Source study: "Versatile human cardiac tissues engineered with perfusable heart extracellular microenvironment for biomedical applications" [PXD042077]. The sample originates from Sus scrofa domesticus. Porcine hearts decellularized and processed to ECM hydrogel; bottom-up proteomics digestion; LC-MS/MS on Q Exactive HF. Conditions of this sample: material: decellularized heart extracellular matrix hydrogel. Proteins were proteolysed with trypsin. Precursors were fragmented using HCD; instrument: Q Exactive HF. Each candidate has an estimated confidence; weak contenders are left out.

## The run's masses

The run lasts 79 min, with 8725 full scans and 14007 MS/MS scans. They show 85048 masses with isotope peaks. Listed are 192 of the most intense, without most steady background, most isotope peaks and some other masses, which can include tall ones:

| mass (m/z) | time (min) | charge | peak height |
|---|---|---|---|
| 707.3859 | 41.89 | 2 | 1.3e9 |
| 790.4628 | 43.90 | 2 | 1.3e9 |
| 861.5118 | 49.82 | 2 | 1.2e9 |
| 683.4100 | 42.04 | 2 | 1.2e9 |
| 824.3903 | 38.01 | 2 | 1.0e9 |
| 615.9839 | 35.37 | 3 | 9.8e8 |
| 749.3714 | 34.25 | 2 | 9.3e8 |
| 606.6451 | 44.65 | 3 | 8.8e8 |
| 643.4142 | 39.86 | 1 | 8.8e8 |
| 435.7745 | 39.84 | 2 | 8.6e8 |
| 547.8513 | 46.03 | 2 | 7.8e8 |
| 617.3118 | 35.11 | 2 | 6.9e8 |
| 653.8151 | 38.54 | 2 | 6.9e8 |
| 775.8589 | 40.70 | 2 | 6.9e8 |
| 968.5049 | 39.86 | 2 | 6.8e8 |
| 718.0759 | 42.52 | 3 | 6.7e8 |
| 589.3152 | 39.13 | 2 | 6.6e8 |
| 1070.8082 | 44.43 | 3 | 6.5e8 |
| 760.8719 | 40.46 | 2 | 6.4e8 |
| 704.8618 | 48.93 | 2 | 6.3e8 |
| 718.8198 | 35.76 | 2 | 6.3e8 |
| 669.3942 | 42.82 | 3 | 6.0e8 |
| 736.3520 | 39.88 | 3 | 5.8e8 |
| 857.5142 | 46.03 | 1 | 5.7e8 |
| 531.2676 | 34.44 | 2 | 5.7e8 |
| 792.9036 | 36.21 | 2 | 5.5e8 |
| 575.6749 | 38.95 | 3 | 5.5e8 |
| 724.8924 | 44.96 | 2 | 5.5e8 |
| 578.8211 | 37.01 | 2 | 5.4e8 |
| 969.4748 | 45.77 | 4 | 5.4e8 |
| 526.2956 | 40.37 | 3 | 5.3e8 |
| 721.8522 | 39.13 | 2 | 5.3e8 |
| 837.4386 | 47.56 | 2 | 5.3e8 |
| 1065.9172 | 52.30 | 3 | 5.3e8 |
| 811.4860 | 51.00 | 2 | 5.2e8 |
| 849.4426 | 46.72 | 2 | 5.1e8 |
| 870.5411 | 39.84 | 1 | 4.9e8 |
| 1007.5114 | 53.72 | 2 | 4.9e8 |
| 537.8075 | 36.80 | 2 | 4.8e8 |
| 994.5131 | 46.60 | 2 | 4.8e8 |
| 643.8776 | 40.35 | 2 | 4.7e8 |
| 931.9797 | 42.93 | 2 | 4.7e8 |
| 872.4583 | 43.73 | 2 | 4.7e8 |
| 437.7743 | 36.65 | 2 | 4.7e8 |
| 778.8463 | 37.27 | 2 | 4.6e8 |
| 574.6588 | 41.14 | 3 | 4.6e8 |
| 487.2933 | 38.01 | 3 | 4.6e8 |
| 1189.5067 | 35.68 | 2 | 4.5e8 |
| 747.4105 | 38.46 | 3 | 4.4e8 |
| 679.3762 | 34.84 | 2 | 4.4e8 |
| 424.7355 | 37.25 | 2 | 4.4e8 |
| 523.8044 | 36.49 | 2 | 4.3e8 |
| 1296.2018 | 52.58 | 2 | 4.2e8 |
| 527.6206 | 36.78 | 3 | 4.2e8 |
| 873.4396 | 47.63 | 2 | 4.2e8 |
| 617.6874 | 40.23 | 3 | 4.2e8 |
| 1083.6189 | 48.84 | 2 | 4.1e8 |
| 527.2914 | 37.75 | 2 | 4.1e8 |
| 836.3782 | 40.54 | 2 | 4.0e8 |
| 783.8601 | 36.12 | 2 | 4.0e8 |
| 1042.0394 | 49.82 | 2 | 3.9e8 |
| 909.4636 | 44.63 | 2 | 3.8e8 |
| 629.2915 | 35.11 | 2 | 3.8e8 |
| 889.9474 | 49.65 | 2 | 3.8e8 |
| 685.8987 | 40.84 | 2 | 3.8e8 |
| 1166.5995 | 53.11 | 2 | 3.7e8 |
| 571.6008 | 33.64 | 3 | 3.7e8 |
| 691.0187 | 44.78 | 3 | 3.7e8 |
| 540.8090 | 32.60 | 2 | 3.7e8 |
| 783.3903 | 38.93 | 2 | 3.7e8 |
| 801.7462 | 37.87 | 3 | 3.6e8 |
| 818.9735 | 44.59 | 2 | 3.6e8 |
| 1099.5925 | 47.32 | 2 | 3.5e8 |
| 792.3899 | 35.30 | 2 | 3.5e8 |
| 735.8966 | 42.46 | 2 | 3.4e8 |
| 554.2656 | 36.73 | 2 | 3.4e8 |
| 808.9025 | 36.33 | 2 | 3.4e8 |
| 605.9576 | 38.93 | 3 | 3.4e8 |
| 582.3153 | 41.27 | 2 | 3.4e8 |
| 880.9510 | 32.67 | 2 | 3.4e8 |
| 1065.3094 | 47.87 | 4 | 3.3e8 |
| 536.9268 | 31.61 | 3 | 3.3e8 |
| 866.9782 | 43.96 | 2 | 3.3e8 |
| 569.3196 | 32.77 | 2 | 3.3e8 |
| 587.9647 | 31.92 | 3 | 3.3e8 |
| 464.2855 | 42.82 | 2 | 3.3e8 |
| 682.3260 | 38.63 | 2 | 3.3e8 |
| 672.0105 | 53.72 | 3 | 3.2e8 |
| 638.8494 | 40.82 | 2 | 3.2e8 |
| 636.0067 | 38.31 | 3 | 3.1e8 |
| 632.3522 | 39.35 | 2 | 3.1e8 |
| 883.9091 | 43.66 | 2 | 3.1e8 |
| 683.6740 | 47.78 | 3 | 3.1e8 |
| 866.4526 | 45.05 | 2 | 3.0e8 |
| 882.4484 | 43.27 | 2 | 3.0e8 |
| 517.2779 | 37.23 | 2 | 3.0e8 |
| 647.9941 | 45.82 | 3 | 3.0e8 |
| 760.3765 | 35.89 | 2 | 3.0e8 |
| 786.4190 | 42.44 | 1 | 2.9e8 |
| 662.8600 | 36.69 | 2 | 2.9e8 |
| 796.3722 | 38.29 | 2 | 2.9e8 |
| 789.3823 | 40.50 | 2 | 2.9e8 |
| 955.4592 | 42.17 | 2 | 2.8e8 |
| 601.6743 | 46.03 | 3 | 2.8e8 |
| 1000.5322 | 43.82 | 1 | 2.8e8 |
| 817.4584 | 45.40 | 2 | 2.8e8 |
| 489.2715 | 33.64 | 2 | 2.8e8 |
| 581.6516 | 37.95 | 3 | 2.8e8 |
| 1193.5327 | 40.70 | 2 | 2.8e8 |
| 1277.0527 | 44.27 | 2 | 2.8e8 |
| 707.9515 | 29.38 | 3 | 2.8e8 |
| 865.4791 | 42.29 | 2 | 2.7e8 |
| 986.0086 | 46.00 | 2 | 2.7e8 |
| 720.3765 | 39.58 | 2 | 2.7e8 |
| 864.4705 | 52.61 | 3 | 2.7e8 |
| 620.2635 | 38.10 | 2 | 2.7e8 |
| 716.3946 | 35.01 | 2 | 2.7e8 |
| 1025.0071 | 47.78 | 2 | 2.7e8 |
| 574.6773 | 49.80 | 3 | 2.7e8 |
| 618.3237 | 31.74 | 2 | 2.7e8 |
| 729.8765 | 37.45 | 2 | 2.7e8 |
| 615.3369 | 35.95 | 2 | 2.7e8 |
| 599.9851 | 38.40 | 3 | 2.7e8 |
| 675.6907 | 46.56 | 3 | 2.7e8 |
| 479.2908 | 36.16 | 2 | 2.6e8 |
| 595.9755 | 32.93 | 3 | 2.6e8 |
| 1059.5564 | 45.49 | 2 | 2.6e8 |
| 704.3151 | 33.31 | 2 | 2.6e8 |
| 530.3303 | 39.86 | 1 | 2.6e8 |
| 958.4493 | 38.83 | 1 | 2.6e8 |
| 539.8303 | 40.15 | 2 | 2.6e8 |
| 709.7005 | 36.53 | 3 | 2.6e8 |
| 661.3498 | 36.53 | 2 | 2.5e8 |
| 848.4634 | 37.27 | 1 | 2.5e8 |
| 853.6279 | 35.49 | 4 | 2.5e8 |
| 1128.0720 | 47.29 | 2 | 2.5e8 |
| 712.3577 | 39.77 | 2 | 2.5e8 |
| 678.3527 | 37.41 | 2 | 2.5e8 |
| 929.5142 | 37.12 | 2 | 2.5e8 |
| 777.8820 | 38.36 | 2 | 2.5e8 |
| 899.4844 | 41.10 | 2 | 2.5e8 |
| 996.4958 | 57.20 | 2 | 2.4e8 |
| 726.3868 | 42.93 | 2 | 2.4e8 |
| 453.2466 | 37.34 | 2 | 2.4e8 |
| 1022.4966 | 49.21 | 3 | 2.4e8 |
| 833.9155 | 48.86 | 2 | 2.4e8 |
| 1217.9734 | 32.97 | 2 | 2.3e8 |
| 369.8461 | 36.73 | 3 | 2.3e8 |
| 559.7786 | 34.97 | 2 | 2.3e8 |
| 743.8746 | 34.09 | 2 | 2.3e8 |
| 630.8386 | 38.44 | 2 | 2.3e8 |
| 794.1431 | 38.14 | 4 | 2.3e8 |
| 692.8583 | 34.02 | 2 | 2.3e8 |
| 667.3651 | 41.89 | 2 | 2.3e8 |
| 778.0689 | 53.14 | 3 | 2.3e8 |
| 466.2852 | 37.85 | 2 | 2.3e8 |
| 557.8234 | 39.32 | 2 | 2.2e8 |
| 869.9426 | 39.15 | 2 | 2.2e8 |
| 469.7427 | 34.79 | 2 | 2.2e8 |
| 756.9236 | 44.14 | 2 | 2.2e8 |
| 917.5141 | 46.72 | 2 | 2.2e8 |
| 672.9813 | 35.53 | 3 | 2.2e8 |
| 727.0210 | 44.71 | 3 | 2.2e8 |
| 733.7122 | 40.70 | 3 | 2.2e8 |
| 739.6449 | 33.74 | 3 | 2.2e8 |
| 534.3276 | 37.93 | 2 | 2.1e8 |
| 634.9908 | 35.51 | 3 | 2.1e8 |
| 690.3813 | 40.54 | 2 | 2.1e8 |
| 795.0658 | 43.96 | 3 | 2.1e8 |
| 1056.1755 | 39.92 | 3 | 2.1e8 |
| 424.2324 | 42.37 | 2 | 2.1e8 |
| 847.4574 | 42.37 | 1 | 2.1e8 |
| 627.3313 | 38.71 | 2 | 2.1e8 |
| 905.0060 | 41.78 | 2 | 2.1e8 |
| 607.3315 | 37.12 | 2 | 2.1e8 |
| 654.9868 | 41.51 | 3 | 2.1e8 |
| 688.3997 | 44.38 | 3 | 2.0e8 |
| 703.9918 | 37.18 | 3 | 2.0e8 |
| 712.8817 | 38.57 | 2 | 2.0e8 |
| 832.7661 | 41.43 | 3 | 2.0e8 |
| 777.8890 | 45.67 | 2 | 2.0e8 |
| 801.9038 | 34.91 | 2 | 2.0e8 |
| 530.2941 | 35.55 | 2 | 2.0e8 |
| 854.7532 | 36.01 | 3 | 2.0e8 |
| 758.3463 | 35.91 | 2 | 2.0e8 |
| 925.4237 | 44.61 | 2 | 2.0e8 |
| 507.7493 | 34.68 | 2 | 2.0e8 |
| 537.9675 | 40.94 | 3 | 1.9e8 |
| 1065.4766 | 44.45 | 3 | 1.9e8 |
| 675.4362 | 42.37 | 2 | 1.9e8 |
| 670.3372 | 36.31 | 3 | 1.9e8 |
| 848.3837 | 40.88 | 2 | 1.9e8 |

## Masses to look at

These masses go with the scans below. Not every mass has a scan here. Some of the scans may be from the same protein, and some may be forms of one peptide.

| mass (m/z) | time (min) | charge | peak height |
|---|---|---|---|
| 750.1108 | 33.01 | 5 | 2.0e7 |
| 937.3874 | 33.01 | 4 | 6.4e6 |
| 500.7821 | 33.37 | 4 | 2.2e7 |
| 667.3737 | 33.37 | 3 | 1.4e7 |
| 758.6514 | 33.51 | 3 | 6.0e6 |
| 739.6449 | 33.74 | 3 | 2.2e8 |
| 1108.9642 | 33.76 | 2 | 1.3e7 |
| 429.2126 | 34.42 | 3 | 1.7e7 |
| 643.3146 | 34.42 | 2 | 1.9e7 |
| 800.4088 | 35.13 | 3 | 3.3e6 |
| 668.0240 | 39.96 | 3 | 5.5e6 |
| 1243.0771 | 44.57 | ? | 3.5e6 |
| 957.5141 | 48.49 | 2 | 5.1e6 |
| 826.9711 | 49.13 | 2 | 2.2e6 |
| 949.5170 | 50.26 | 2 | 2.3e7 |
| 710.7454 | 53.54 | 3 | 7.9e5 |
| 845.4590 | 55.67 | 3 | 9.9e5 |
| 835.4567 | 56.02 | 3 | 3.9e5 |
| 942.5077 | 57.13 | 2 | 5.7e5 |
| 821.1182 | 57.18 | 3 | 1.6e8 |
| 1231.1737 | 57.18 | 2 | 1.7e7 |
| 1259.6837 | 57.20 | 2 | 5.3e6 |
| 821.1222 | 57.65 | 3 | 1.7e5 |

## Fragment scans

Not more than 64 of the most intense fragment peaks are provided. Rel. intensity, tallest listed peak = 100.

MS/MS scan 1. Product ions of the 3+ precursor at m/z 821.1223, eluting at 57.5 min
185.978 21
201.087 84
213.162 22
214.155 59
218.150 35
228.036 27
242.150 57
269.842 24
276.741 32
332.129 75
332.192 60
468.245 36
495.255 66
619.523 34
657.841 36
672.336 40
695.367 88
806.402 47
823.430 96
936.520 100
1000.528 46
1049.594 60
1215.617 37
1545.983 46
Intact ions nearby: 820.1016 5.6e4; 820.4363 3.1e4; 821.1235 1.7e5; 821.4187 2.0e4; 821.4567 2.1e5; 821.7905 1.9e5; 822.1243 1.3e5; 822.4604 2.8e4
Peptide call: AEMLQVLQSLEAVLIQTVYNAK 0.99
From: Basement membrane-specific heparan sulfate proteoglycan core protein (A0A481BCW8)
What each peak is:
185.978 21 none
201.087 84 b2
213.162 22 internal VL
214.155 59 internal LQ-CO
218.150 35 y2
228.036 27 none
242.150 57 internal LQ
269.842 24 none
276.741 32 none
332.129 75 b3
332.192 60 y3
468.245 36 none
495.255 66 y4
619.523 34 none
657.841 36 none
672.336 40 b6
695.367 88 y6
806.402 47 y7-NH3
823.430 96 y7
936.520 100 y8
1000.528 46 b9
1049.594 60 y9
1215.617 37 none
1545.983 46 none

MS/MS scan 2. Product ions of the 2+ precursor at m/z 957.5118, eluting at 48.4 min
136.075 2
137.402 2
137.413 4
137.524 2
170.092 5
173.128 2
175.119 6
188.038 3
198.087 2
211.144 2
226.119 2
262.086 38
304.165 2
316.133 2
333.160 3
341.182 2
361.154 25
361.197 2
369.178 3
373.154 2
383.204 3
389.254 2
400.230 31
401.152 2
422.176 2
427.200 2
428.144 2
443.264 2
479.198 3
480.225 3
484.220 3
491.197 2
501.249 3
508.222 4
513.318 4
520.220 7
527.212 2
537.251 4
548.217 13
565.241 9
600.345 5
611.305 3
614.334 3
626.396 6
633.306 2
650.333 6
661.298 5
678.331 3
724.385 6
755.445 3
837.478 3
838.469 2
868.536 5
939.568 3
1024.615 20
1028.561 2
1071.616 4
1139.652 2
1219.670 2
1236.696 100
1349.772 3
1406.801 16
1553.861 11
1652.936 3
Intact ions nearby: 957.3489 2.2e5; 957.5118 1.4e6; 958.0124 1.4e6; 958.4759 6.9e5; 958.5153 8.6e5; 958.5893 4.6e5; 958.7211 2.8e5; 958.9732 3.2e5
Peptide call: [Carbamidomethyl]-GM[Oxidation]VFGIPDGVLELIPQR 0.85
From: Basement membrane-specific heparan sulfate proteoglycan core protein (A0A481BCW8)
What each peak is:
136.075 2 none
137.402 2 none
137.413 4 none
137.524 2 none
170.092 5 none
173.128 2 none
175.119 6 y1
188.038 3 none
198.087 2 b2-CH4SO
211.144 2 internal IP
226.119 2 internal PQ
262.086 38 b2
304.165 2 internal VFG
316.133 2 none
333.160 3 a3
341.182 2 none
361.154 25 b3
361.197 2 none
369.178 3 internal PDGV
373.154 2 none
383.204 3 y3-NH3
389.254 2 none
400.230 31 y3
401.152 2 none
422.176 2 none
427.200 2 none
428.144 2 none
443.264 2 none
479.198 3 none
480.225 3 a4
484.220 3 none
491.197 2 none
501.249 3 b5-CH4SO
508.222 4 b4
513.318 4 y4
520.220 7 none
527.212 2 none
537.251 4 a5
548.217 13 none
565.241 9 b5
600.345 5 none
611.305 3 internal PDGVLE
614.334 3 b6-CH4SO
626.396 6 y5
633.306 2 none
650.333 6 a6
661.298 5 none
678.331 3 b6
724.385 6 none
755.445 3 y6
837.478 3 none
838.469 2 none
868.536 5 y7
939.568 3 none
1024.615 20 y9
1028.561 2 none
1071.616 4 none
1139.652 2 y10
1219.670 2 y11-NH3
1236.696 100 y11
1349.772 3 y12
1406.801 16 y13
1553.861 11 y14
1652.936 3 y15

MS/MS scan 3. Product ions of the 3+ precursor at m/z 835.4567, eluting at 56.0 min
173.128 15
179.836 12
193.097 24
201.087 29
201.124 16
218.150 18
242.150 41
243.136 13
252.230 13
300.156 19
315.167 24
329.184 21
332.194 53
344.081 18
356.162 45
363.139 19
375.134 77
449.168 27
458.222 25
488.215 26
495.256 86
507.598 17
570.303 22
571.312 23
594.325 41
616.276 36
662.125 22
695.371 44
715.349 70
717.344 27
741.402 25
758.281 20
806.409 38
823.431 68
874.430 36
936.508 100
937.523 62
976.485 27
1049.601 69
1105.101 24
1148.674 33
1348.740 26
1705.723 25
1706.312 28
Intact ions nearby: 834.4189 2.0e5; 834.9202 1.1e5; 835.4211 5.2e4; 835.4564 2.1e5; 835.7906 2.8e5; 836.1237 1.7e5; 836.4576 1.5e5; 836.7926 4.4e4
Relative to scan 1, the neutral mass is about 43.00 Da heavier. The peaks in common include scan 1's y2, y3, y4, y6, y7, y8 and y9. Shifted by that mass: scan 1's b3 to 375.134, b6 to 715.349.
Peptide call: [Carbamyl]-AEMLQVLQSLEAVLIQTVYNAK 0.75
From: Basement membrane-specific heparan sulfate proteoglycan core protein (A0A481BCW8), if the peptide is right
What each peak is:
173.128 15 none
179.836 12 none
193.097 24 none
201.087 29 internal EA
201.124 16 y2-NH3
218.150 18 y2
242.150 41 internal LQ
243.136 13 internal LE
252.230 13 none
300.156 19 internal EAV
315.167 24 y3-NH3
329.184 21 internal LQS
332.194 53 y3
344.081 18 none
356.162 45 none
363.139 19 none
375.134 77 b3
449.168 27 none
458.222 25 internal QSLE
488.215 26 b4
495.256 86 y4
507.598 17 none
570.303 22 none
571.312 23 none
594.325 41 y5
616.276 36 b5
662.125 22 none
695.371 44 y6
715.349 70 b6
717.344 27 none
741.402 25 none
758.281 20 none
806.409 38 y7-NH3
823.431 68 y7
874.430 36 none
936.508 100 y8
937.523 62 none
976.485 27 none
1049.601 69 y9
1105.101 24 none
1148.674 33 y10
1348.740 26 y12
1705.723 25 none
1706.312 28 none

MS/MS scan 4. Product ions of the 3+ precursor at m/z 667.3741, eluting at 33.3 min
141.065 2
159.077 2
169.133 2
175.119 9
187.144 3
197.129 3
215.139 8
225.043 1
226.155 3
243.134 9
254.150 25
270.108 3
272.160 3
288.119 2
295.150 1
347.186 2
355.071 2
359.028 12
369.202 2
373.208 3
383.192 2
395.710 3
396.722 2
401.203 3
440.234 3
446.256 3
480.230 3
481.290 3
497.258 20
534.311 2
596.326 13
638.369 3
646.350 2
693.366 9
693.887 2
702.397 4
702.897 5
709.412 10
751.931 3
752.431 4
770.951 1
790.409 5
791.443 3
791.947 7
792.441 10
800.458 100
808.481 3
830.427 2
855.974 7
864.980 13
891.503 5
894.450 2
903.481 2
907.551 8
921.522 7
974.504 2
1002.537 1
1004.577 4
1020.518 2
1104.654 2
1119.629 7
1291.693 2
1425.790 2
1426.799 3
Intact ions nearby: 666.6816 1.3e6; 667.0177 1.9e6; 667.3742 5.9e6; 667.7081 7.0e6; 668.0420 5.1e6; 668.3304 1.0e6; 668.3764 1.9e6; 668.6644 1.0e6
Peptide call: GTLEPVQRPDVVLVGAGHR 0.99
From: Basement membrane-specific heparan sulfate proteoglycan core protein (A0A481BCW8)
What each peak is:
141.065 2 b2-H2O
159.077 2 b2
169.133 2 internal PV-CO
175.119 9 y1
187.144 3 internal TL-CO
197.129 3 internal PV
215.139 8 internal TL
225.043 1 none
226.155 3 none
243.134 9 internal LE
254.150 25 b3-H2O
270.108 3 none
272.160 3 b3
288.119 2 none
295.150 1 y2-NH3
347.186 2 none
355.071 2 none
359.028 12 none
369.202 2 y3
373.208 3 a4
383.192 2 b4-H2O
395.710 3 none
396.722 2 none
401.203 3 b4
440.234 3 y4
446.256 3 none
480.230 3 y5-NH3
481.290 3 internal PVQR
497.258 20 y5
534.311 2 none
596.326 13 y6
638.369 3 y12 2+
646.350 2 b12 2+
693.366 9 internal PVQRPD
693.887 2 b13-H2O 2+
702.397 4 y13 2+
702.897 5 b13 2+
709.412 10 y7
751.931 3 y14 2+
752.431 4 b14 2+
770.951 1 none
790.409 5 none
791.443 3 none
791.947 7 y15-NH3 2+
792.441 10 none
800.458 100 y15 2+
808.481 3 y8
830.427 2 none
855.974 7 y16-H2O 2+
864.980 13 y16 2+
891.503 5 none
894.450 2 none
903.481 2 none
907.551 8 y9
921.522 7 y17 2+
974.504 2 none
1002.537 1 none
1004.577 4 none
1020.518 2 none
1104.654 2 none
1119.629 7 y11
1291.693 2 b12
1425.790 2 none
1426.799 3 none

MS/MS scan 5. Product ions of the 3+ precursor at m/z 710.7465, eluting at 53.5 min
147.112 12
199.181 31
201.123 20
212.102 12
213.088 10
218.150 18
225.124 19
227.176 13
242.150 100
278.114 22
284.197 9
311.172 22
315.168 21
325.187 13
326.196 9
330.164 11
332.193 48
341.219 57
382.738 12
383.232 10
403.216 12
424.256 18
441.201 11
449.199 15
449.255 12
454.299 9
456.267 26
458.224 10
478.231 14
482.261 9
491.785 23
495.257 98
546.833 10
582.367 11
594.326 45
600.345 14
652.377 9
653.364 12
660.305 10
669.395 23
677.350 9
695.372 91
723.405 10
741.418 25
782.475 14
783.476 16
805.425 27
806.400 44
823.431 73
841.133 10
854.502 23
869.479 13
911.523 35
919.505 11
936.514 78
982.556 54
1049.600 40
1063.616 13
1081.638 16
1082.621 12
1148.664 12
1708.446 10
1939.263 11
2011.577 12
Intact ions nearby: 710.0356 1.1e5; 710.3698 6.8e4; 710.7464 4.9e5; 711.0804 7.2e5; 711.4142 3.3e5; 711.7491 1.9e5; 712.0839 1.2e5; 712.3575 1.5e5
Compared with scan 1, this peptide measures about 331.13 Da lighter. Recurring here: that scan's y2, y3, y4, y6, y7, y8 and y9. Shifted by that mass: that scan's b9 to 669.395 (b6 here).
Peptide call: LQVLQSLEAVLIQTVYNAK 0.99
From: Basement membrane-specific heparan sulfate proteoglycan core protein (A0A481BCW8)
What each peak is:
147.112 12 y1
199.181 31 internal LI-CO
201.123 20 y2-NH3
212.102 12 none
213.088 10 none
218.150 18 y2
225.124 19 b2-NH3
227.176 13 internal LI
242.150 100 b2
278.114 22 internal YN
284.197 9 internal AVL
311.172 22 none
315.168 21 y3-NH3
325.187 13 none
326.196 9 none
330.164 11 internal SLE
332.193 48 y3
341.219 57 b3
382.738 12 none
383.232 10 none
403.216 12 y7-H2O 2+
424.256 18 none
441.201 11 none
449.199 15 none
449.255 12 none
454.299 9 b4
456.267 26 none
458.224 10 internal QSLE
478.231 14 y4-NH3
482.261 9 none
491.785 23 none
495.257 98 y4
546.833 10 none
582.367 11 b5
594.326 45 y5
600.345 14 none
652.377 9 none
653.364 12 none
660.305 10 none
669.395 23 b6
677.350 9 none
695.372 91 y6
723.405 10 none
741.418 25 none
782.475 14 b7
783.476 16 none
805.425 27 y7-H2O
806.400 44 y7-NH3
823.431 73 y7
841.133 10 none
854.502 23 none
869.479 13 none
911.523 35 b8
919.505 11 none
936.514 78 y8
982.556 54 b9
1049.600 40 y9
1063.616 13 b10-H2O
1081.638 16 b10
1082.621 12 none
1148.664 12 y10
1708.446 10 none
1939.263 11 none
2011.577 12 none

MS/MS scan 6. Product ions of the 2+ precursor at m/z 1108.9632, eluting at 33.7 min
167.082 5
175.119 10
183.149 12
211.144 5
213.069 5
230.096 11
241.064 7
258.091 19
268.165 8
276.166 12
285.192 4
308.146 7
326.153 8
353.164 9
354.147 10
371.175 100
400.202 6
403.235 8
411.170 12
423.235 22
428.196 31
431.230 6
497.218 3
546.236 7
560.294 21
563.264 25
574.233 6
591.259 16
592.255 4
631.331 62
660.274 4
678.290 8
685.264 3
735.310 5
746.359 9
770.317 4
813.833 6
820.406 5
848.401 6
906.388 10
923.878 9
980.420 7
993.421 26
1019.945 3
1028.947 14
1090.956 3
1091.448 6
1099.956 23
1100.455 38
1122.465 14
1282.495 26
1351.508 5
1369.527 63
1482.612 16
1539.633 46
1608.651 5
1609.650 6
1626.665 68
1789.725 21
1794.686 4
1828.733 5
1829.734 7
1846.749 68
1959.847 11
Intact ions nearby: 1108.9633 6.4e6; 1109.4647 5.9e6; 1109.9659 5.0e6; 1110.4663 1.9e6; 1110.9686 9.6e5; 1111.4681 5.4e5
Peptide call: C[Carbamidomethyl]PIGYSGLSC[Carbamidomethyl]ESC[Carbamidomethyl]DAHFTR 0.99
From: Basement membrane-specific heparan sulfate proteoglycan core protein (A0A481BCW8)
What each peak is:
167.082 5 none
175.119 10 y1
183.149 12 internal PI-CO
211.144 5 internal PI
213.069 5 none
230.096 11 a2
241.064 7 none
258.091 19 b2
268.165 8 internal PIG
276.166 12 y2
285.192 4 none
308.146 7 none
326.153 8 none
353.164 9 b3-H2O
354.147 10 none
371.175 100 b3
400.202 6 a4
403.235 8 none
411.170 12 none
423.235 22 y3
428.196 31 b4
431.230 6 internal PIGY
497.218 3 none
546.236 7 none
560.294 21 y4
563.264 25 a5
574.233 6 none
591.259 16 b5
592.255 4 none
631.331 62 y5
660.274 4 b6-H2O
678.290 8 b6
685.264 3 y11 2+
735.310 5 b7
746.359 9 y6
770.317 4 y13 2+
813.833 6 y14 2+
820.406 5 a8
848.401 6 b8
906.388 10 y7
923.878 9 y16 2+
980.420 7 y17 2+
993.421 26 y8
1019.945 3 y18-H2O 2+
1028.947 14 y18 2+
1090.956 3 none
1091.448 6 none
1099.956 23 prec-H2O 2+
1100.455 38 prec-NH3 2+
1122.465 14 y9
1282.495 26 y10
1351.508 5 y11-H2O
1369.527 63 y11
1482.612 16 y12
1539.633 46 y13
1608.651 5 y14-H2O
1609.650 6 y14-NH3
1626.665 68 y14
1789.725 21 y15
1794.686 4 b16
1828.733 5 y16-H2O
1829.734 7 y16-NH3
1846.749 68 y16
1959.847 11 y17

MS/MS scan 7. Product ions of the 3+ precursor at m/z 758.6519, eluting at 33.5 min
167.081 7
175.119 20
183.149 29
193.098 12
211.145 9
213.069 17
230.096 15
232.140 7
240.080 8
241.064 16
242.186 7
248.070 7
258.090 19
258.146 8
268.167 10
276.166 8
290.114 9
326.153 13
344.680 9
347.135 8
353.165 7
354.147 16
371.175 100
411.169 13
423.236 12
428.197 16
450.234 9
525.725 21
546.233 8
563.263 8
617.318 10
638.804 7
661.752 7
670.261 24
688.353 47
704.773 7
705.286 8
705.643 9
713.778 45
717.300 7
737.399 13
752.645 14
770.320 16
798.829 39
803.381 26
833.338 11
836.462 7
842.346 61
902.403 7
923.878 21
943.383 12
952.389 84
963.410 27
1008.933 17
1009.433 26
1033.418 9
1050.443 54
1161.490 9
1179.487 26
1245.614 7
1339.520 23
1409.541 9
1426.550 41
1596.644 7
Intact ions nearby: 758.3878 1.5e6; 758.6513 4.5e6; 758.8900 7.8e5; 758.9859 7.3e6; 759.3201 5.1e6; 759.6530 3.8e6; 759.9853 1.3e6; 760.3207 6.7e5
Compared with scan 6, the neutral mass is about 57.02 Da heavier. Recurring here: that scan's b2, b3, b4, y1, y2 and y3. Shifted by that mass: scan 6's y4 to 617.318, y5 to 688.353, y6 to 803.381, y7 to 963.410, y8 to 1050.443.
Peptide call: C[Carbamidomethyl]PIGYSGLSC[Carbamidomethyl]ESC[Carbamidomethyl]DAH[Carbamidomethyl]FTR 0.90
From: Basement membrane-specific heparan sulfate proteoglycan core protein (A0A481BCW8)
What each peak is:
167.081 7 none
175.119 20 y1
183.149 29 internal PI-CO
193.098 12 none
211.145 9 internal PI
213.069 17 none
230.096 15 a2
232.140 7 none
240.080 8 b2-H2O
241.064 16 none
242.186 7 none
248.070 7 internal SC[Carbamidomethyl]
258.090 19 b2
258.146 8 internal SGL
268.167 10 internal PIG
276.166 8 y2
290.114 9 none
326.153 13 none
344.680 9 y5 2+
347.135 8 none
353.165 7 b3-H2O
354.147 16 none
371.175 100 b3
411.169 13 none
423.236 12 y3
428.197 16 b4
450.234 9 none
525.725 21 y8 2+
546.233 8 none
563.263 8 none
617.318 10 y4
638.804 7 none
661.752 7 y10-NH3 2+
670.261 24 y10 2+
688.353 47 y5
704.773 7 y11-H2O 2+
705.286 8 none
705.643 9 none
713.778 45 y11 2+
717.300 7 b7-H2O
737.399 13 none
752.645 14 prec-H2O 3+
770.320 16 y12 2+
798.829 39 y13 2+
803.381 26 y6
833.338 11 y14-H2O 2+
836.462 7 none
842.346 61 y14 2+
902.403 7 none
923.878 21 y15 2+
943.383 12 y16-H2O 2+
952.389 84 y16 2+
963.410 27 y7
1008.933 17 y17 2+
1009.433 26 y17 2+ iso1
1033.418 9 y8-NH3
1050.443 54 y8
1161.490 9 none
1179.487 26 y9
1245.614 7 none
1339.520 23 y10
1409.541 9 none
1426.550 41 y11
1596.644 7 y13

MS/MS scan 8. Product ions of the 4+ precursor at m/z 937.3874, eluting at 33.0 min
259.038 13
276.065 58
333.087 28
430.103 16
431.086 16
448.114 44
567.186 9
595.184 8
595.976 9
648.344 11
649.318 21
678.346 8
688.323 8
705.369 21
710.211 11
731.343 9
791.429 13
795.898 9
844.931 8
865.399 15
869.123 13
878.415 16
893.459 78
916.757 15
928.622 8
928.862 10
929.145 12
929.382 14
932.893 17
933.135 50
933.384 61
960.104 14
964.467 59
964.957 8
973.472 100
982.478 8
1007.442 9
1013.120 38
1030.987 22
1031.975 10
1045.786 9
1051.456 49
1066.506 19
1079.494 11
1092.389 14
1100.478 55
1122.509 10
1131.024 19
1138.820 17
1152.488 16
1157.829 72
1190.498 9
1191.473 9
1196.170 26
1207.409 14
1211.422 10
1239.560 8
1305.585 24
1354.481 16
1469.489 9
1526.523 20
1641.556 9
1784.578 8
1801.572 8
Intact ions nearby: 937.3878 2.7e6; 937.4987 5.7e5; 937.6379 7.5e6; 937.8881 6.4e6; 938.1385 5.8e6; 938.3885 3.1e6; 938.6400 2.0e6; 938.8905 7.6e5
Peptide call: C[Carbamidomethyl]DGDFDC[Carbamidomethyl]EDRTDEADC[Carbamidomethyl]PVKRPEDVC[Carbamidomethyl]GPTQFR 0.99
From: Basement membrane-specific heparan sulfate proteoglycan core protein (A0A481BCW8)
What each peak is:
259.038 13 none
276.065 58 b2
333.087 28 b3
430.103 16 b4-H2O
431.086 16 none
448.114 44 b4
567.186 9 a5
595.184 8 b5
595.976 9 y15 3+
648.344 11 y5
649.318 21 y16 3+
678.346 8 none
688.323 8 none
705.369 21 y6
710.211 11 b6
731.343 9 y12 2+
791.429 13 none
795.898 9 none
844.931 8 y14 2+
865.399 15 y7
869.123 13 none
878.415 16 y22 3+
893.459 78 y15 2+
916.757 15 y23 3+
928.622 8 none
928.862 10 none
929.145 12 none
929.382 14 none
932.893 17 prec-H2O 4+
933.135 50 prec-NH3 4+
933.384 61 prec-NH3 4+ iso1
960.104 14 none
964.467 59 y8
964.957 8 y16-NH3 2+
973.472 100 y16 2+
982.478 8 none
1007.442 9 none
1013.120 38 y25 3+
1030.987 22 y17 2+
1031.975 10 none
1045.786 9 none
1051.456 49 y26 3+
1066.506 19 y18 2+
1079.494 11 y9
1092.389 14 none
1100.478 55 y27 3+
1122.509 10 y19-NH3 2+
1131.024 19 y19 2+
1138.820 17 y28 3+
1152.488 16 none
1157.829 72 y29 3+
1190.498 9 none
1191.473 9 b30 3+
1196.170 26 y30 3+
1207.409 14 none
1211.422 10 none
1239.560 8 none
1305.585 24 y11
1354.481 16 none
1469.489 9 none
1526.523 20 none
1641.556 9 none
1784.578 8 b15-NH3
1801.572 8 none

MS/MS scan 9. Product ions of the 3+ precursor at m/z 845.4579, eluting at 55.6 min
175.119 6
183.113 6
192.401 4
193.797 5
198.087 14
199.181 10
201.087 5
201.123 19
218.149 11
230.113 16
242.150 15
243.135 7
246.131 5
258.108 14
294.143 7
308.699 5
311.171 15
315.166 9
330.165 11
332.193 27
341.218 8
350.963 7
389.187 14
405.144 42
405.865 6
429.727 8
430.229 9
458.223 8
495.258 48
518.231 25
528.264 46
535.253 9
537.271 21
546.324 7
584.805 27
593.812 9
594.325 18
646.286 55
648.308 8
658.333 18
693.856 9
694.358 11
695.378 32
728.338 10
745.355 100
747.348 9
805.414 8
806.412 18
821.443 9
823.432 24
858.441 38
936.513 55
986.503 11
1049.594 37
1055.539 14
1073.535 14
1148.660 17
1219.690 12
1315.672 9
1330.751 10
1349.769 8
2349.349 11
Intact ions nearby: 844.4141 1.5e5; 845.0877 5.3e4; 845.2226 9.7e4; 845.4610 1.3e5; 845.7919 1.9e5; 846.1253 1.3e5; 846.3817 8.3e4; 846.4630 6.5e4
Against scan 1, the neutral mass is about 73.01 Da heavier. Recurring here: that scan's y2, y3, y4, y6, y7, y8 and y9. Shifted by that mass: scan 1's b3 to 405.144, b6 to 745.355, b9 to 1073.535.
Peptide call: [Carbamidomethyl]-AEM[Oxidation]LQVLQSLEAVLIQTVYNAK 0.70
From: Basement membrane-specific heparan sulfate proteoglycan core protein (A0A481BCW8), if the peptide is right
What each peak is:
175.119 6 none
183.113 6 none
192.401 4 none
193.797 5 none
198.087 14 none
199.181 10 none
201.087 5 internal EA
201.123 19 y2-NH3
218.149 11 y2
230.113 16 a2
242.150 15 internal LQ
243.135 7 internal LE
246.131 5 none
258.108 14 b2
294.143 7 none
308.699 5 none
311.171 15 none
315.166 9 y3-NH3
330.165 11 internal SLE
332.193 27 y3
341.218 8 internal LQV
350.963 7 none
389.187 14 internal M[Oxidation]LQ
405.144 42 b3
405.865 6 none
429.727 8 none
430.229 9 none
458.223 8 internal QSLE
495.258 48 y4
518.231 25 b4
528.264 46 none
535.253 9 none
537.271 21 none
546.324 7 none
584.805 27 none
593.812 9 none
594.325 18 y5
646.286 55 b5
648.308 8 none
658.333 18 none
693.856 9 none
694.358 11 none
695.378 32 y6
728.338 10 b6-NH3
745.355 100 b6
747.348 9 none
805.414 8 y7-H2O
806.412 18 y7-NH3
821.443 9 none
823.432 24 y7
858.441 38 b7
936.513 55 y8
986.503 11 b8
1049.594 37 y9
1055.539 14 b9-H2O
1073.535 14 b9
1148.660 17 y10
1219.690 12 y11
1315.672 9 b11
1330.751 10 y12-H2O
1349.769 8 none
2349.349 11 none

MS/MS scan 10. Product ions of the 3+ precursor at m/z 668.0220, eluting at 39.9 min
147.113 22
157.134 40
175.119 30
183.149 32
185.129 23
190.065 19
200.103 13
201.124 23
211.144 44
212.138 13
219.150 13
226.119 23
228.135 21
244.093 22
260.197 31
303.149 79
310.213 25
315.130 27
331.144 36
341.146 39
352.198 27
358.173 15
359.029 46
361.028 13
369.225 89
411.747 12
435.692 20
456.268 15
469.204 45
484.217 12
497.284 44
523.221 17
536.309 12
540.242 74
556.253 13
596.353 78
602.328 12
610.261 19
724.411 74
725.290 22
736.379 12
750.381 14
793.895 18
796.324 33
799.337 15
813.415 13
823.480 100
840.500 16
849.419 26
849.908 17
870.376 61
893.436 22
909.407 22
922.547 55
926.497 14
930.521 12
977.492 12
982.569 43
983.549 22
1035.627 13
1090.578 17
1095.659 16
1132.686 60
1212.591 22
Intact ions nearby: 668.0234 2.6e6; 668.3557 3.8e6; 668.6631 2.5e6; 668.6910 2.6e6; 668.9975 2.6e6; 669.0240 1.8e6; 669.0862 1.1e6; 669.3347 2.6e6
Peptide call: [Carbamidomethyl]-C[Carbamidomethyl]LPQDQAPLVVQVQPPR 0.65
From: a variant or close relative of Basement membrane-specific heparan sulfate proteoglycan core protein (A0A481BCW8), if the peptide is right
What each peak is:
147.113 22 none
157.134 40 none
175.119 30 y1
183.149 32 internal LP-CO
185.129 23 none
190.065 19 a1
200.103 13 internal QA
201.124 23 none
211.144 44 internal LP
212.138 13 none
219.150 13 none
226.119 23 internal PQ
228.135 21 internal VQ
244.093 22 internal QD
260.197 31 none
303.149 79 a2
310.213 25 internal PLV
315.130 27 internal DQA
331.144 36 b2
341.146 39 internal PQD
352.198 27 y3-NH3
358.173 15 none
359.029 46 none
361.028 13 none
369.225 89 y3
411.747 12 none
435.692 20 none
456.268 15 none
469.204 45 internal PQDQ
484.217 12 none
497.284 44 y4
523.221 17 none
536.309 12 none
540.242 74 internal PQDQA
556.253 13 b4
596.353 78 y5
602.328 12 none
610.261 19 none
724.411 74 y6
725.290 22 none
736.379 12 none
750.381 14 none
793.895 18 none
796.324 33 none
799.337 15 b6
813.415 13 none
823.480 100 y7
840.500 16 none
849.419 26 none
849.908 17 none
870.376 61 b7
893.436 22 none
909.407 22 none
922.547 55 y8
926.497 14 none
930.521 12 none
977.492 12 none
982.569 43 none
983.549 22 none
1035.627 13 y9
1090.578 17 none
1095.659 16 none
1132.686 60 y10
1212.591 22 none

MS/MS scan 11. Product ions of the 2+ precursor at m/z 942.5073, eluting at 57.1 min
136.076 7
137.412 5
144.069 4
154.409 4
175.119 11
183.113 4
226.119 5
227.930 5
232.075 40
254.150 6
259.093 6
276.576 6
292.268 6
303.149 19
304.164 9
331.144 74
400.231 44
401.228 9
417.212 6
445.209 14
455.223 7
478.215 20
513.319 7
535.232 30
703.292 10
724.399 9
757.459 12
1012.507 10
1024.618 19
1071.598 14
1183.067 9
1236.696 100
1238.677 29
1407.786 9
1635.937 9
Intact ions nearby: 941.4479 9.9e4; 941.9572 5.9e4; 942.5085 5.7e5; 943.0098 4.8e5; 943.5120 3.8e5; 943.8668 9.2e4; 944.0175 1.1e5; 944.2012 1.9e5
Compared with scan 2, the neutral mass is about 30.01 Da lighter. Shared peaks include that scan's y1, y3, y4, y9 and y11. Moved by the same mass: scan 2's b2 to 232.075, b3 to 331.144, b4 to 478.215, b5 to 535.232.
Peptide call: [Carbamyl]-GMVFGIPDGVLELIPQR 0.90
From: Basement membrane-specific heparan sulfate proteoglycan core protein (A0A481BCW8)
What each peak is:
136.076 7 none
137.412 5 none
144.069 4 none
154.409 4 none
175.119 11 y1
183.113 4 none
226.119 5 internal PQ
227.930 5 none
232.075 40 b2
254.150 6 none
259.093 6 none
276.576 6 none
292.268 6 none
303.149 19 a3
304.164 9 internal VFG
331.144 74 b3
400.231 44 y3
401.228 9 none
417.212 6 none
445.209 14 none
455.223 7 none
478.215 20 b4
513.319 7 y4
535.232 30 b5
703.292 10 none
724.399 9 none
757.459 12 none
1012.507 10 none
1024.618 19 y9
1071.598 14 none
1183.067 9 none
1236.696 100 y11
1238.677 29 none
1407.786 9 none
1635.937 9 none

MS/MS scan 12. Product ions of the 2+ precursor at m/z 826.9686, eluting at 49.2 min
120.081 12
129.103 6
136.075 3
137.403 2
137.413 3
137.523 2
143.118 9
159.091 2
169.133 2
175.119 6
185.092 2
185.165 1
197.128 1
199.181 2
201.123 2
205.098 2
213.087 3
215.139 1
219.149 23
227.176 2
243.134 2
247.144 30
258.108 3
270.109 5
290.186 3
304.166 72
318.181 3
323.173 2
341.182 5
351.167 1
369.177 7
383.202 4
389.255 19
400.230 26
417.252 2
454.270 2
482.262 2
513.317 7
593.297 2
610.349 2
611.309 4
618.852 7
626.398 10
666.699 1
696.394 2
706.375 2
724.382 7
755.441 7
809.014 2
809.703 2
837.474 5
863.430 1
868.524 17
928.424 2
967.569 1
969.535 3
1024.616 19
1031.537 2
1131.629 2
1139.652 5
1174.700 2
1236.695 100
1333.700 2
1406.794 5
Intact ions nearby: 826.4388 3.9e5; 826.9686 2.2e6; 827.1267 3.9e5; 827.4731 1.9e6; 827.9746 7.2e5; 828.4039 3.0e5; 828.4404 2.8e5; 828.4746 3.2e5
Relative to scan 11, the neutral mass is about 231.08 Da lighter. Recurring here: scan 11's y1, y3, y4, y9 and y11. Moved by the same mass: scan 11's b4 to 247.144 (b2 here).
Peptide call: VFGIPDGVLELIPQR 0.90
From: Basement membrane-specific heparan sulfate proteoglycan core protein (A0A481BCW8)
What each peak is:
120.081 12 imm F
129.103 6 none
136.075 3 none
137.403 2 none
137.413 3 none
137.523 2 none
143.118 9 none
159.091 2 none
169.133 2 none
175.119 6 y1
185.092 2 internal PD-CO
185.165 1 none
197.128 1 none
199.181 2 internal LI-CO
201.123 2 none
205.098 2 internal FG
213.087 3 internal PD
215.139 1 internal LE-CO
219.149 23 a2
227.176 2 internal LI
243.134 2 internal LE
247.144 30 b2
258.108 3 none
270.109 5 internal PDG
290.186 3 none
304.166 72 b3
318.181 3 internal FGI
323.173 2 none
341.182 5 none
351.167 1 none
369.177 7 internal PDGV
383.202 4 y3-NH3
389.255 19 a4
400.230 26 y3
417.252 2 b4
454.270 2 none
482.262 2 internal PDGVL
513.317 7 y4
593.297 2 none
610.349 2 none
611.309 4 none
618.852 7 y11 2+
626.398 10 y5
666.699 1 none
696.394 2 none
706.375 2 none
724.382 7 none
755.441 7 y6
809.014 2 none
809.703 2 none
837.474 5 none
863.430 1 none
868.524 17 y7
928.424 2 none
967.569 1 none
969.535 3 none
1024.616 19 y9
1031.537 2 none
1131.629 2 none
1139.652 5 y10
1174.700 2 none
1236.695 100 y11
1333.700 2 none
1406.794 5 y13

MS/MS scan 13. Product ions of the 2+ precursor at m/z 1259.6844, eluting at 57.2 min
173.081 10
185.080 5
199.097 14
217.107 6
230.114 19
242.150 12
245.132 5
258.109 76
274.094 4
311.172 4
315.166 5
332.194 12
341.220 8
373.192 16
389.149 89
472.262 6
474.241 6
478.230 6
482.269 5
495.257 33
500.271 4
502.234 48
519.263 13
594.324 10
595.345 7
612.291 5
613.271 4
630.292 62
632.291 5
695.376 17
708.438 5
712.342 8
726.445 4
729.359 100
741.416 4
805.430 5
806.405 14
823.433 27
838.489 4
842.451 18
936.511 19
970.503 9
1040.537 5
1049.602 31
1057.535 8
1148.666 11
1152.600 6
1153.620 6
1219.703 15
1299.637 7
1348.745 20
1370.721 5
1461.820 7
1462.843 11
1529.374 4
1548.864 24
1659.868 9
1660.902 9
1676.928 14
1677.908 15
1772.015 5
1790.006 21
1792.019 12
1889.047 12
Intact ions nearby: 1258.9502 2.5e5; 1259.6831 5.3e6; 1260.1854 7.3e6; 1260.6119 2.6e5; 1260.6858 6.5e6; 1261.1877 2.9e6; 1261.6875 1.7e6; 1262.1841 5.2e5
Compared with scan 1, the neutral mass is about 57.01 Da heavier. Recurring here: that scan's y3, y4, y6, y7, y8 and y9. Shifted by that mass: scan 1's b6 to 729.359, b9 to 1057.535.
Peptide call: [Carbamidomethyl]-AEMLQVLQSLEAVLIQTVYNAK 0.75
From: Basement membrane-specific heparan sulfate proteoglycan core protein (A0A481BCW8), if the peptide is right
What each peak is:
173.081 10 none
185.080 5 none
199.097 14 none
217.107 6 none
230.114 19 a2
242.150 12 internal LQ
245.132 5 internal ML
258.109 76 b2
274.094 4 none
311.172 4 none
315.166 5 y3-NH3
332.194 12 y3
341.220 8 internal LQV
373.192 16 internal MLQ
389.149 89 b3
472.262 6 internal MLQV
474.241 6 a4
478.230 6 y4-NH3
482.269 5 none
495.257 33 y4
500.271 4 none
502.234 48 b4
519.263 13 none
594.324 10 y5
595.345 7 none
612.291 5 none
613.271 4 b5-NH3
630.292 62 b5
632.291 5 none
695.376 17 y6
708.438 5 none
712.342 8 b6-NH3
726.445 4 none
729.359 100 b6
741.416 4 none
805.430 5 y7-H2O
806.405 14 y7-NH3
823.433 27 y7
838.489 4 none
842.451 18 b7
936.511 19 y8
970.503 9 b8
1040.537 5 none
1049.602 31 y9
1057.535 8 b9
1148.666 11 y10
1152.600 6 b10-H2O
1153.620 6 none
1219.703 15 y11
1299.637 7 none
1348.745 20 y12
1370.721 5 none
1461.820 7 y13
1462.843 11 none
1529.374 4 none
1548.864 24 y14
1659.868 9 none
1660.902 9 none
1676.928 14 y15
1677.908 15 b15-H2O
1772.015 5 y16-H2O
1790.006 21 y16
1792.019 12 none
1889.047 12 none

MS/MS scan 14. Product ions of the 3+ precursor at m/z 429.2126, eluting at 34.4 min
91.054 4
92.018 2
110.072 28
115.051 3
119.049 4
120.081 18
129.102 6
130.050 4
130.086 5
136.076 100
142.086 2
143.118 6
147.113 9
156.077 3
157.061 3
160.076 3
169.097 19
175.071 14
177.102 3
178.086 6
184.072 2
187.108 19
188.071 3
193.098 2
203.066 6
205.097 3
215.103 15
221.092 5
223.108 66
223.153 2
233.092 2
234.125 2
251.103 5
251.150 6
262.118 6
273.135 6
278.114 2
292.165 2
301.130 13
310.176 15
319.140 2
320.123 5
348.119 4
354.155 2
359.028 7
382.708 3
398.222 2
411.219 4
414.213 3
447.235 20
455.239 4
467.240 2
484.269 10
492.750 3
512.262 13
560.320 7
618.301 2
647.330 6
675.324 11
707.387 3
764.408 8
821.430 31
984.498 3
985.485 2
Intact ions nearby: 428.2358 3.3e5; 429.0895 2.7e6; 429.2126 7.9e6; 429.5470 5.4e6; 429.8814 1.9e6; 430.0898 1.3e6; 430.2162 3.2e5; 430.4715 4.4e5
Peptide call: VDSYGGFLHYK 0.99
From: Basement membrane-specific heparan sulfate proteoglycan core protein (A0A481BCW8)
What each peak is:
91.054 4 none
92.018 2 none
110.072 28 imm H
115.051 3 internal GG
119.049 4 none
120.081 18 imm F
129.102 6 y1-H2O
130.050 4 none
130.086 5 y1-NH3
136.076 100 imm Y
142.086 2 none
143.118 6 none
147.113 9 y1
156.077 3 none
157.061 3 none
160.076 3 none
169.097 19 none
175.071 14 internal DS-CO
177.102 3 internal GF-CO
178.086 6 none
184.072 2 none
187.108 19 a2
188.071 3 none
193.098 2 internal YG-CO
203.066 6 internal DS
205.097 3 internal GF
215.103 15 b2
221.092 5 internal YG
223.108 66 internal SY-CO
223.153 2 none
233.092 2 internal SY-H2O
234.125 2 none
251.103 5 internal SY
251.150 6 internal LH
262.118 6 internal GGF
273.135 6 internal HY-CO
278.114 2 internal YGG
292.165 2 y2-H2O
301.130 13 internal HY
310.176 15 y2
319.140 2 none
320.123 5 none
348.119 4 none
354.155 2 none
359.028 7 none
382.708 3 y6 2+
398.222 2 internal FLH
411.219 4 y7 2+
414.213 3 internal LHY
447.235 20 y3
455.239 4 internal GFLH
467.240 2 none
484.269 10 none
492.750 3 y8 2+
512.262 13 none
560.320 7 y4
618.301 2 none
647.330 6 none
675.324 11 none
707.387 3 y5
764.408 8 y6
821.430 31 y7
984.498 3 y8
985.485 2 none

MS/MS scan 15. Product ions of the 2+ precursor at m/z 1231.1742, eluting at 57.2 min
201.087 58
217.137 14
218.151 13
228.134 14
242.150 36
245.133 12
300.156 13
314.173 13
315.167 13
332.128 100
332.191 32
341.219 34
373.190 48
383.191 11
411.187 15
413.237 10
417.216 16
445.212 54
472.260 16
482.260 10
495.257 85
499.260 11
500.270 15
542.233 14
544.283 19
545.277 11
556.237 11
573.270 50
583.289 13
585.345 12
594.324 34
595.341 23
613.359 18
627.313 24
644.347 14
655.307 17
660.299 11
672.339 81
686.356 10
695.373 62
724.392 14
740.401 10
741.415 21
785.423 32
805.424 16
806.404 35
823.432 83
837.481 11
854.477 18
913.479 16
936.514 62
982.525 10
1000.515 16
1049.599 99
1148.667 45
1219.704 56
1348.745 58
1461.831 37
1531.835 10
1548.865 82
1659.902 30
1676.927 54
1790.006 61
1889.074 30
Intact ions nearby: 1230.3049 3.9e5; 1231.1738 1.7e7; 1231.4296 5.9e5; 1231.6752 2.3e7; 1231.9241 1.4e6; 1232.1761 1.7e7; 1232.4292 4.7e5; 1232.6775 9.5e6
The same neutral mass as scan 1, at another charge and at about the same time. The peaks in common include scan 1's b9, y2, y3, y4, y6, y7, y8 and y9.
Peptide call: AEMLQVLQSLEAVLIQTVYNAK 0.99
From: Basement membrane-specific heparan sulfate proteoglycan core protein (A0A481BCW8)
What each peak is:
201.087 58 b2
217.137 14 internal ML-CO
218.151 13 y2
228.134 14 internal QV
242.150 36 internal LQ
245.133 12 internal ML
300.156 13 internal EAV
314.173 13 internal LEA
315.167 13 y3-NH3
332.128 100 b3
332.191 32 y3
341.219 34 internal LQV
373.190 48 internal MLQ
383.191 11 none
411.187 15 none
413.237 10 internal LEAV
417.216 16 a4
445.212 54 b4
472.260 16 internal MLQV
482.260 10 none
495.257 85 y4
499.260 11 none
500.270 15 none
542.233 14 none
544.283 19 none
545.277 11 a5
556.237 11 none
573.270 50 b5
583.289 13 none
585.345 12 none
594.324 34 y5
595.341 23 none
613.359 18 none
627.313 24 none
644.347 14 a6
655.307 17 b6-NH3
660.299 11 none
672.339 81 b6
686.356 10 none
695.373 62 y6
724.392 14 none
740.401 10 none
741.415 21 none
785.423 32 b7
805.424 16 y7-H2O
806.404 35 y7-NH3
823.432 83 y7
837.481 11 none
854.477 18 none
913.479 16 b8
936.514 62 y8
982.525 10 none
1000.515 16 b9
1049.599 99 y9
1148.667 45 y10
1219.704 56 y11
1348.745 58 y12
1461.831 37 y13
1531.835 10 y14-NH3
1548.865 82 y14
1659.902 30 y15-NH3
1676.927 54 y15
1790.006 61 y16
1889.074 30 y17

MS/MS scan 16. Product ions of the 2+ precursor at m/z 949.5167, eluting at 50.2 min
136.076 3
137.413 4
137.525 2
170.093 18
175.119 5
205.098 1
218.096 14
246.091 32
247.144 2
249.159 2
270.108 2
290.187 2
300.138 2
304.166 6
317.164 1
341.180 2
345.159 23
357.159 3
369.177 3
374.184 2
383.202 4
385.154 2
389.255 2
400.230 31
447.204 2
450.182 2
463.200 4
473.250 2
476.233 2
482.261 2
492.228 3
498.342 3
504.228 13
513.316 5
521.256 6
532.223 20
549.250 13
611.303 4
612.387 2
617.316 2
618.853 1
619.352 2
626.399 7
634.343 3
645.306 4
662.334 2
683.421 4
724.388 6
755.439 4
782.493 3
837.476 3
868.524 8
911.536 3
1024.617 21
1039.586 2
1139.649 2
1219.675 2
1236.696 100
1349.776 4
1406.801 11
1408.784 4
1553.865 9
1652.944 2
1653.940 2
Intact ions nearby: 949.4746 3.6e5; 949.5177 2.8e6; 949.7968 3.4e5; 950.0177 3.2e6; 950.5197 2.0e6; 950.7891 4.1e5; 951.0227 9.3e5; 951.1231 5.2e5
Against scan 11, this peptide measures about 14.02 Da heavier. Shared peaks include scan 11's y1, y3, y4, y9 and y11. Moved by the same mass: scan 11's b2 to 246.091, b3 to 345.159, b4 to 492.228, b5 to 549.250.
Peptide call: [Carbamidomethyl]-GMVFGIPDGVLELIPQR 0.65 or GM[Carbamidomethyl]VFGIPDGVLELIPQR 0.05
The fragments leave the site open.
From: Basement membrane-specific heparan sulfate proteoglycan core protein (A0A481BCW8), if the peptide is right
What each peak is, assuming the first:
136.076 3 none
137.413 4 none
137.525 2 none
170.093 18 none
175.119 5 y1
205.098 1 internal FG
218.096 14 a2
246.091 32 b2
247.144 2 internal VF
249.159 2 none
270.108 2 internal PDG
290.187 2 none
300.138 2 none
304.166 6 internal VFG
317.164 1 a3
341.180 2 none
345.159 23 b3
357.159 3 none
369.177 3 internal PDGV
374.184 2 none
383.202 4 y3-NH3
385.154 2 none
389.255 2 none
400.230 31 y3
447.204 2 none
450.182 2 none
463.200 4 none
473.250 2 none
476.233 2 none
482.261 2 internal PDGVL
492.228 3 b4
498.342 3 none
504.228 13 none
513.316 5 y4
521.256 6 a5
532.223 20 none
549.250 13 b5
611.303 4 internal PDGVLE
612.387 2 none
617.316 2 none
618.853 1 y11 2+
619.352 2 y11 2+ iso1
626.399 7 y5
634.343 3 a6
645.306 4 none
662.334 2 b6
683.421 4 none
724.388 6 none
755.439 4 y6
782.493 3 none
837.476 3 none
868.524 8 y7
911.536 3 none
1024.617 21 y9
1039.586 2 none
1139.649 2 y10
1219.675 2 y11-NH3
1236.696 100 y11
1349.776 4 y12
1406.801 11 y13
1408.784 4 none
1553.865 9 y14
1652.944 2 y15
1653.940 2 y15 iso1

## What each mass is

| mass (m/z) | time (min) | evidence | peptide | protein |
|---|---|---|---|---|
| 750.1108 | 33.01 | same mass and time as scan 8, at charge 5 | C[Carbamidomethyl]DGDFDC[Carbamidomethyl]EDRTDEADC[Carbamidomethyl]PVKRPEDVC[Carbamidomethyl]GPTQFR | Basement membrane-specific heparan sulfate proteoglycan core protein (A0A481BCW8) |
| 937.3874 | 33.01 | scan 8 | C[Carbamidomethyl]DGDFDC[Carbamidomethyl]EDRTDEADC[Carbamidomethyl]PVKRPEDVC[Carbamidomethyl]GPTQFR | Basement membrane-specific heparan sulfate proteoglycan core protein (A0A481BCW8) |
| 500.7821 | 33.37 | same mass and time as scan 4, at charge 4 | GTLEPVQRPDVVLVGAGHR | Basement membrane-specific heparan sulfate proteoglycan core protein (A0A481BCW8) |
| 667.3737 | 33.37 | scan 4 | GTLEPVQRPDVVLVGAGHR | Basement membrane-specific heparan sulfate proteoglycan core protein (A0A481BCW8) |
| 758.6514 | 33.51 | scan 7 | C[Carbamidomethyl]PIGYSGLSC[Carbamidomethyl]ESC[Carbamidomethyl]DAH[Carbamidomethyl]FTR | Basement membrane-specific heparan sulfate proteoglycan core protein (A0A481BCW8) |
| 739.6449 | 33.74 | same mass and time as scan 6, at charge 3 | C[Carbamidomethyl]PIGYSGLSC[Carbamidomethyl]ESC[Carbamidomethyl]DAHFTR | Basement membrane-specific heparan sulfate proteoglycan core protein (A0A481BCW8) |
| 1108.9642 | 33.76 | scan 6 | C[Carbamidomethyl]PIGYSGLSC[Carbamidomethyl]ESC[Carbamidomethyl]DAHFTR | Basement membrane-specific heparan sulfate proteoglycan core protein (A0A481BCW8) |
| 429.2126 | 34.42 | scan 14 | VDSYGGFLHYK | Basement membrane-specific heparan sulfate proteoglycan core protein (A0A481BCW8) |
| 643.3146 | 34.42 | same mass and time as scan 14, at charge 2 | VDSYGGFLHYK | Basement membrane-specific heparan sulfate proteoglycan core protein (A0A481BCW8) |
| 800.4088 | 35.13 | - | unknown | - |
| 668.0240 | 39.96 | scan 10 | [Carbamidomethyl]-C[Carbamidomethyl]LPQDQAPLVVQVQPPR (uncertain) | a variant or close relative of Basement membrane-specific heparan sulfate proteoglycan core protein (A0A481BCW8), if the peptide is right |
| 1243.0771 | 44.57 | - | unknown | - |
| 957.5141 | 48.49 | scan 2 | [Carbamidomethyl]-GM[Oxidation]VFGIPDGVLELIPQR | Basement membrane-specific heparan sulfate proteoglycan core protein (A0A481BCW8) |
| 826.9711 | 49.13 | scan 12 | VFGIPDGVLELIPQR | Basement membrane-specific heparan sulfate proteoglycan core protein (A0A481BCW8) |
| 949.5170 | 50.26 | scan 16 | [Carbamidomethyl]-GMVFGIPDGVLELIPQR (uncertain) | Basement membrane-specific heparan sulfate proteoglycan core protein (A0A481BCW8), if the peptide is right |
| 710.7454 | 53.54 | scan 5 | LQVLQSLEAVLIQTVYNAK | Basement membrane-specific heparan sulfate proteoglycan core protein (A0A481BCW8) |
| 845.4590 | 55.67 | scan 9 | [Carbamidomethyl]-AEM[Oxidation]LQVLQSLEAVLIQTVYNAK (uncertain) | Basement membrane-specific heparan sulfate proteoglycan core protein (A0A481BCW8), if the peptide is right |
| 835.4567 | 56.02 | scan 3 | [Carbamyl]-AEMLQVLQSLEAVLIQTVYNAK (uncertain) | Basement membrane-specific heparan sulfate proteoglycan core protein (A0A481BCW8), if the peptide is right |
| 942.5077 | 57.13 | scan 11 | [Carbamyl]-GMVFGIPDGVLELIPQR | Basement membrane-specific heparan sulfate proteoglycan core protein (A0A481BCW8) |
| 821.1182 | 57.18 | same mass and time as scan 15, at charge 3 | AEMLQVLQSLEAVLIQTVYNAK | Basement membrane-specific heparan sulfate proteoglycan core protein (A0A481BCW8) |
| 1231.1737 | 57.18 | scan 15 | AEMLQVLQSLEAVLIQTVYNAK | Basement membrane-specific heparan sulfate proteoglycan core protein (A0A481BCW8) |
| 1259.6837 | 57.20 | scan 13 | [Carbamidomethyl]-AEMLQVLQSLEAVLIQTVYNAK (uncertain) | Basement membrane-specific heparan sulfate proteoglycan core protein (A0A481BCW8), if the peptide is right |
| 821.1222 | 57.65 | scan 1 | AEMLQVLQSLEAVLIQTVYNAK | Basement membrane-specific heparan sulfate proteoglycan core protein (A0A481BCW8) |

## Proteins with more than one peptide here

- Scans 1, 2, 4, 5, 6, 7, 8, 11, 12, 14 and 15: 8 peptides of Basement membrane-specific heparan sulfate proteoglycan core protein (A0A481BCW8). These scans cover residues 347-377, 489-505, 610-620, 628-646, 683-704 and 736-754 of its 4403 residues. Scans 3, 9, 10, 13 and 16 may belong here too.